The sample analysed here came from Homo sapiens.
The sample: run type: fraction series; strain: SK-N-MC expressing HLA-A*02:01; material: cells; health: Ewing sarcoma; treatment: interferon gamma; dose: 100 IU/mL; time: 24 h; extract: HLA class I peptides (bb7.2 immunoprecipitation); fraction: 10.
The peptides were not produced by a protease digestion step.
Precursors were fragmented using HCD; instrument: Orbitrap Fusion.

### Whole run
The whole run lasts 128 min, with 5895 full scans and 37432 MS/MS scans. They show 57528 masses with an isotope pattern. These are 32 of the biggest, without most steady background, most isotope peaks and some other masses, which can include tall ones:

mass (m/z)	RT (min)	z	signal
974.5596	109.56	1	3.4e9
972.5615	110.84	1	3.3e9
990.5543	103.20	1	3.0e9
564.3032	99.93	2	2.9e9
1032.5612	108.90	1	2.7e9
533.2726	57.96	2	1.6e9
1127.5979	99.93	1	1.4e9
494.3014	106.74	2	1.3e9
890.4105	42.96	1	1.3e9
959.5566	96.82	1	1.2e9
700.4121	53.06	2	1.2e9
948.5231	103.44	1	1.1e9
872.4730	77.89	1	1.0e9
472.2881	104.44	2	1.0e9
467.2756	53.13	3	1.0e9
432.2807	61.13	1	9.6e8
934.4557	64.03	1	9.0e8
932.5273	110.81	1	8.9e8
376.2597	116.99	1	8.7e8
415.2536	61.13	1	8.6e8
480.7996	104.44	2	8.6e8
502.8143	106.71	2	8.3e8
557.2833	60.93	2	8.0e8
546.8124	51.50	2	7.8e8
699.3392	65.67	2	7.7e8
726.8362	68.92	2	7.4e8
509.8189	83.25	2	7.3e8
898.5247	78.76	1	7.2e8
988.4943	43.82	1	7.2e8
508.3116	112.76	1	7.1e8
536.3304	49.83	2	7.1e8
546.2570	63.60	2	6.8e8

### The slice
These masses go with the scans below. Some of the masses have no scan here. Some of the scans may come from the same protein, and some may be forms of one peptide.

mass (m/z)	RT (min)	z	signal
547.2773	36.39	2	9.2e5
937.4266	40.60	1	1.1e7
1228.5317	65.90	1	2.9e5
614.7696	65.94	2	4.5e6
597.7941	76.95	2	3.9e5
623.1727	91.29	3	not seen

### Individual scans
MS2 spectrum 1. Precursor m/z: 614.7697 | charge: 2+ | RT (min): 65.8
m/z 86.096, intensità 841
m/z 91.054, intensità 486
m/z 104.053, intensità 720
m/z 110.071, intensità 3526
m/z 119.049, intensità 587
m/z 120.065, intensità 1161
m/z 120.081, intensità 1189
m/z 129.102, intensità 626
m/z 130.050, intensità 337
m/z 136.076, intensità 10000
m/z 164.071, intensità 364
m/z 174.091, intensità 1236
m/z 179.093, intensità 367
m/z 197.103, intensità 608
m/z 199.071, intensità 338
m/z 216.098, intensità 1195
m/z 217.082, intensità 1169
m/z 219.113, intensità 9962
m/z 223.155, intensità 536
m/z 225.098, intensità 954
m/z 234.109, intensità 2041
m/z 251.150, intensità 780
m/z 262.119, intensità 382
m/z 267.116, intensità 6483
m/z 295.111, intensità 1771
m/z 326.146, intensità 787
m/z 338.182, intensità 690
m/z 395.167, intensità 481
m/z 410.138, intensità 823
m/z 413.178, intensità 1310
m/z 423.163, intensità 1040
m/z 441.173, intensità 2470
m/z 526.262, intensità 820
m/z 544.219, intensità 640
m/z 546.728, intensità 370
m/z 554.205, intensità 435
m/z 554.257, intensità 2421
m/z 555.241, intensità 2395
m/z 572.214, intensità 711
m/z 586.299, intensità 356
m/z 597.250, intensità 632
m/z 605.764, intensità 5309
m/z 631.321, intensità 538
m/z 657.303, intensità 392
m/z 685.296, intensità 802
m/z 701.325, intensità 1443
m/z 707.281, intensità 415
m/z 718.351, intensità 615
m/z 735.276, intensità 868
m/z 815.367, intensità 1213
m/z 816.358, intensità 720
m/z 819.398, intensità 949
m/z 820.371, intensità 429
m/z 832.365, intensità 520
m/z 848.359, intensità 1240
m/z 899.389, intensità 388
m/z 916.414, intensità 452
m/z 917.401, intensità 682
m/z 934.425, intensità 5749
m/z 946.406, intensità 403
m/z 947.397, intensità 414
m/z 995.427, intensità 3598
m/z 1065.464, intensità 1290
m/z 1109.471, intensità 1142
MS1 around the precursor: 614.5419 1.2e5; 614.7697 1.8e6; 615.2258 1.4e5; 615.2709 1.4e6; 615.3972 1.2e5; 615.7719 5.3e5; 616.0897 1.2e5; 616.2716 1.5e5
Putative peptide: YMDTSHLFNT - near certain
Fragment assignments: Imm-L/I at 86.096, Imm-M at 104.053, Imm-H at 110.071, y1 at 120.065, Imm-F at 120.081, Imm-Y at 136.076, internal-SH-CO at 197.103, y2-H2O at 216.098, y2-NH3 at 217.082, internal-HL-CO at 223.155, internal-SH at 225.098, y2 at 234.109, internal-HL at 251.150, internal-FN at 262.119, a2 at 267.116, b2 at 295.111, internal-TSH at 326.146, internal-SHL at 338.182, b3 at 410.138, internal-DTSH at 441.173, b9-NH3++ at 546.728, b9++ at 555.241, prec-H2O++ at 605.764, y5 at 631.321, y6-NH3 at 701.325, a6 at 707.281, y6 at 718.351, b6 at 735.276, y7 at 819.398, b7 at 848.359, y8-H2O at 916.414, y8-NH3 at 917.401, y8 at 934.425, b8 at 995.427, y9 at 1065.464, b9 at 1109.471

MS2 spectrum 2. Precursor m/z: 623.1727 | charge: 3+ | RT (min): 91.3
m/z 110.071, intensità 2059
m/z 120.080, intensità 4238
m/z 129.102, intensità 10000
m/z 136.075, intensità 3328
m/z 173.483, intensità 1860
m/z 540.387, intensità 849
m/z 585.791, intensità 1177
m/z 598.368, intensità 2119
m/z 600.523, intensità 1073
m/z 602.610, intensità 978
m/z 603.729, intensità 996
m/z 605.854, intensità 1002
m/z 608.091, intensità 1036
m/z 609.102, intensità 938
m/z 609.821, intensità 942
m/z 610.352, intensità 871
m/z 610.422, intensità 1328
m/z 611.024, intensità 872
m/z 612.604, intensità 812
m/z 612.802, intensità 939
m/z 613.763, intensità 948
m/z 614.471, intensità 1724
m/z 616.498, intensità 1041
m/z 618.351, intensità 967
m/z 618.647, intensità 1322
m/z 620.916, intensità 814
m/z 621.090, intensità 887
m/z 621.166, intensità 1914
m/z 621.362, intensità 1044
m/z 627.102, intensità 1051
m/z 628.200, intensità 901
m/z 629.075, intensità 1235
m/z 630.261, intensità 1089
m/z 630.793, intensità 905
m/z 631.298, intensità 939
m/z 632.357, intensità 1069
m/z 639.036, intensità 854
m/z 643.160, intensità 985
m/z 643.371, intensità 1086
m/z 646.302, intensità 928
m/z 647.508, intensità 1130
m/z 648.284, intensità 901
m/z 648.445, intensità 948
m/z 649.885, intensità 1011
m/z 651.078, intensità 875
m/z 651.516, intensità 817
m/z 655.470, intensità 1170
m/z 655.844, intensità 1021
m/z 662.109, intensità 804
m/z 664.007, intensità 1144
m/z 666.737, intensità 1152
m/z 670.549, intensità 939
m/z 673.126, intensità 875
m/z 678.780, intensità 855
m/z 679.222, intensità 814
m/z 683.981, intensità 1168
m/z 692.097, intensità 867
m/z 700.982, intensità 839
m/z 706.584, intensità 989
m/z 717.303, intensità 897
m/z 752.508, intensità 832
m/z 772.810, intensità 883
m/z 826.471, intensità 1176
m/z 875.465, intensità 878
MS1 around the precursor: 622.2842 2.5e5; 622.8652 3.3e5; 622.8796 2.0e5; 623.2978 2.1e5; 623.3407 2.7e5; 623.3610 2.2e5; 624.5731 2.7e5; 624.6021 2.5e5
Putative peptide: unassigned

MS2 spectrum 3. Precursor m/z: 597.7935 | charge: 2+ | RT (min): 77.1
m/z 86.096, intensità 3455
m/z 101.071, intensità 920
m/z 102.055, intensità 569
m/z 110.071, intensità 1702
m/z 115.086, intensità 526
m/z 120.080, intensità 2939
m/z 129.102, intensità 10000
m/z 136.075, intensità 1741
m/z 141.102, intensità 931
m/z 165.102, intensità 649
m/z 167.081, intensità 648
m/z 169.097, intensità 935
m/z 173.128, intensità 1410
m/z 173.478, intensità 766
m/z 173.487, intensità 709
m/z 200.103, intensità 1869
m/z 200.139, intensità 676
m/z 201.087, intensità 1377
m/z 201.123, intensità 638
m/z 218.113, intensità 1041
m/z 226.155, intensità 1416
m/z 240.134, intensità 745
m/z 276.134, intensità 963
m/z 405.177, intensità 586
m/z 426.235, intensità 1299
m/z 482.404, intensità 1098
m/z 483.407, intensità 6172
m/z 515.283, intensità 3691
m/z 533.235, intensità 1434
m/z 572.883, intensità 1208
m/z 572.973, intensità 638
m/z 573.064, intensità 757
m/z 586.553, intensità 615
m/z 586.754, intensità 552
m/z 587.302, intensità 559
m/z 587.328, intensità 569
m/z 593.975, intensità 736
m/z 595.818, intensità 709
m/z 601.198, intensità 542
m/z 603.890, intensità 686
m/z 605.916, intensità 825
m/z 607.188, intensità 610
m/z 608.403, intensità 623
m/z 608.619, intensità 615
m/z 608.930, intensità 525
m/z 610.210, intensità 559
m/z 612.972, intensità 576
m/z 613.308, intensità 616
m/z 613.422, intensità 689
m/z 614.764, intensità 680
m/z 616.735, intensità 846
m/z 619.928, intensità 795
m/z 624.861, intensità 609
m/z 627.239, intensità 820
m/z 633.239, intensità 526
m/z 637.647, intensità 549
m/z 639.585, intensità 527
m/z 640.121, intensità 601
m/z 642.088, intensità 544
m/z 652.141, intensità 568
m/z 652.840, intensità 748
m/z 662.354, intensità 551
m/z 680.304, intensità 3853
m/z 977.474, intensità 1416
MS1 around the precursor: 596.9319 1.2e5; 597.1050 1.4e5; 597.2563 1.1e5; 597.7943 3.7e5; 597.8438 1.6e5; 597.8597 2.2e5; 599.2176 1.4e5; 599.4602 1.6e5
Putative peptide: FQQEFPSLQA - very likely
Fragment assignments: Imm-L/I at 86.096, Imm-Q at 101.071, Imm-E at 102.055, Imm-F at 120.080, y2-H2O at 200.103, y2-NH3 at 201.087, y2 at 218.113, b2 at 276.134, internal-QEF at 405.177, internal-PSLQ at 426.235, y5 at 515.283, b4 at 533.235, y6 at 662.354, b5 at 680.304, b8 at 977.474

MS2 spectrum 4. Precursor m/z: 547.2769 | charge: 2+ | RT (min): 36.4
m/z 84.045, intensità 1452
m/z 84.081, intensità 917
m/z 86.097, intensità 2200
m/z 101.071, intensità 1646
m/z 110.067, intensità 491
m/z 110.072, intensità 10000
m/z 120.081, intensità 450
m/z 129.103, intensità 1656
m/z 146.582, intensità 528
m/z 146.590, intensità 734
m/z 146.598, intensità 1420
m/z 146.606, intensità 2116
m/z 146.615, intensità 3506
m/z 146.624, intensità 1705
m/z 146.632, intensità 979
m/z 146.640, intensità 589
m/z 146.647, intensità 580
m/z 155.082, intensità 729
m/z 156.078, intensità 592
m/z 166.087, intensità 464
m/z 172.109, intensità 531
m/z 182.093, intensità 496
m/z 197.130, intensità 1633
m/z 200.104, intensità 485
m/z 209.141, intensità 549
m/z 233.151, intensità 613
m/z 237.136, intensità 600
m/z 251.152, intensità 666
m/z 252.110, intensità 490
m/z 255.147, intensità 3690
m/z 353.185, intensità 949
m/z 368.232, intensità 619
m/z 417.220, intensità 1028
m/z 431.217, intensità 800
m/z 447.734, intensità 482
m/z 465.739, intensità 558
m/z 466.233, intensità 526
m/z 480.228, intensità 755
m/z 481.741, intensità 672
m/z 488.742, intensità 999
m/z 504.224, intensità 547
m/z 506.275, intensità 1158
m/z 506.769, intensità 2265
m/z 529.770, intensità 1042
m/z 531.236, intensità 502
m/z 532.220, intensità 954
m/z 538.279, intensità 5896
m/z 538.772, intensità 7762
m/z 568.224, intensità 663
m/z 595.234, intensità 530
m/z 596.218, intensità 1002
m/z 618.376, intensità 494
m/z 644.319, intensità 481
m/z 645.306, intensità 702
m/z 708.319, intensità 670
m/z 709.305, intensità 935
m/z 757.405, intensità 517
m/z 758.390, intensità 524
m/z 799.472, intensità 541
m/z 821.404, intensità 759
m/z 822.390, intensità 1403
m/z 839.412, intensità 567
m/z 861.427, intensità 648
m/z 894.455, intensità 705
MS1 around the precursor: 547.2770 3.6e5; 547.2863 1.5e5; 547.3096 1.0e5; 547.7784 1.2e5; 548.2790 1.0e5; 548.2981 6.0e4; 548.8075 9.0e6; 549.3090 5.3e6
Putative peptide: QAM(ox)EHLIHV - near certain
Fragment assignments: Imm-E-H2O at 84.045, Imm-L/I at 86.097, a1 at 101.071, Imm-H at 110.072, a2 at 172.109, b2-H2O at 182.093, b2 at 200.104, y2-H2O at 237.136, internal-HL at 251.152, y2 at 255.147, y3 at 368.232, y7++ at 447.734, b8-NH3++ at 480.228, b8++ at 488.742, prec-H2O++ at 538.279, prec-NH3++ at 538.772, b5-H2O at 595.234, b5-NH3 at 596.218, y5 at 618.376, b6-H2O at 708.319, b6-NH3 at 709.305, b7-H2O at 821.404, b7-NH3 at 822.390, b7 at 839.412, y7 at 894.455

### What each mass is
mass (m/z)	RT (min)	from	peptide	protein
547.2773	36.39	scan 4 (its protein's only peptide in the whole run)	QAM(ox)EHLIHV	USO1 (rests on one peptide)
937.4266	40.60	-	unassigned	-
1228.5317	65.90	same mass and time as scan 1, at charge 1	YMDTSHLFNT	PRRC2C
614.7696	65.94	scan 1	YMDTSHLFNT	PRRC2C
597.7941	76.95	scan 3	FQQEFPSLQA	PRRC2C
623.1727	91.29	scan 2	unassigned	-

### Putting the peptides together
- Scans 1 and 3: 2 peptides of Protein PRRC2C (PRRC2C, Q9Y520). These scans cover residues 139-148 and 2391-2400 of its 2896 residues.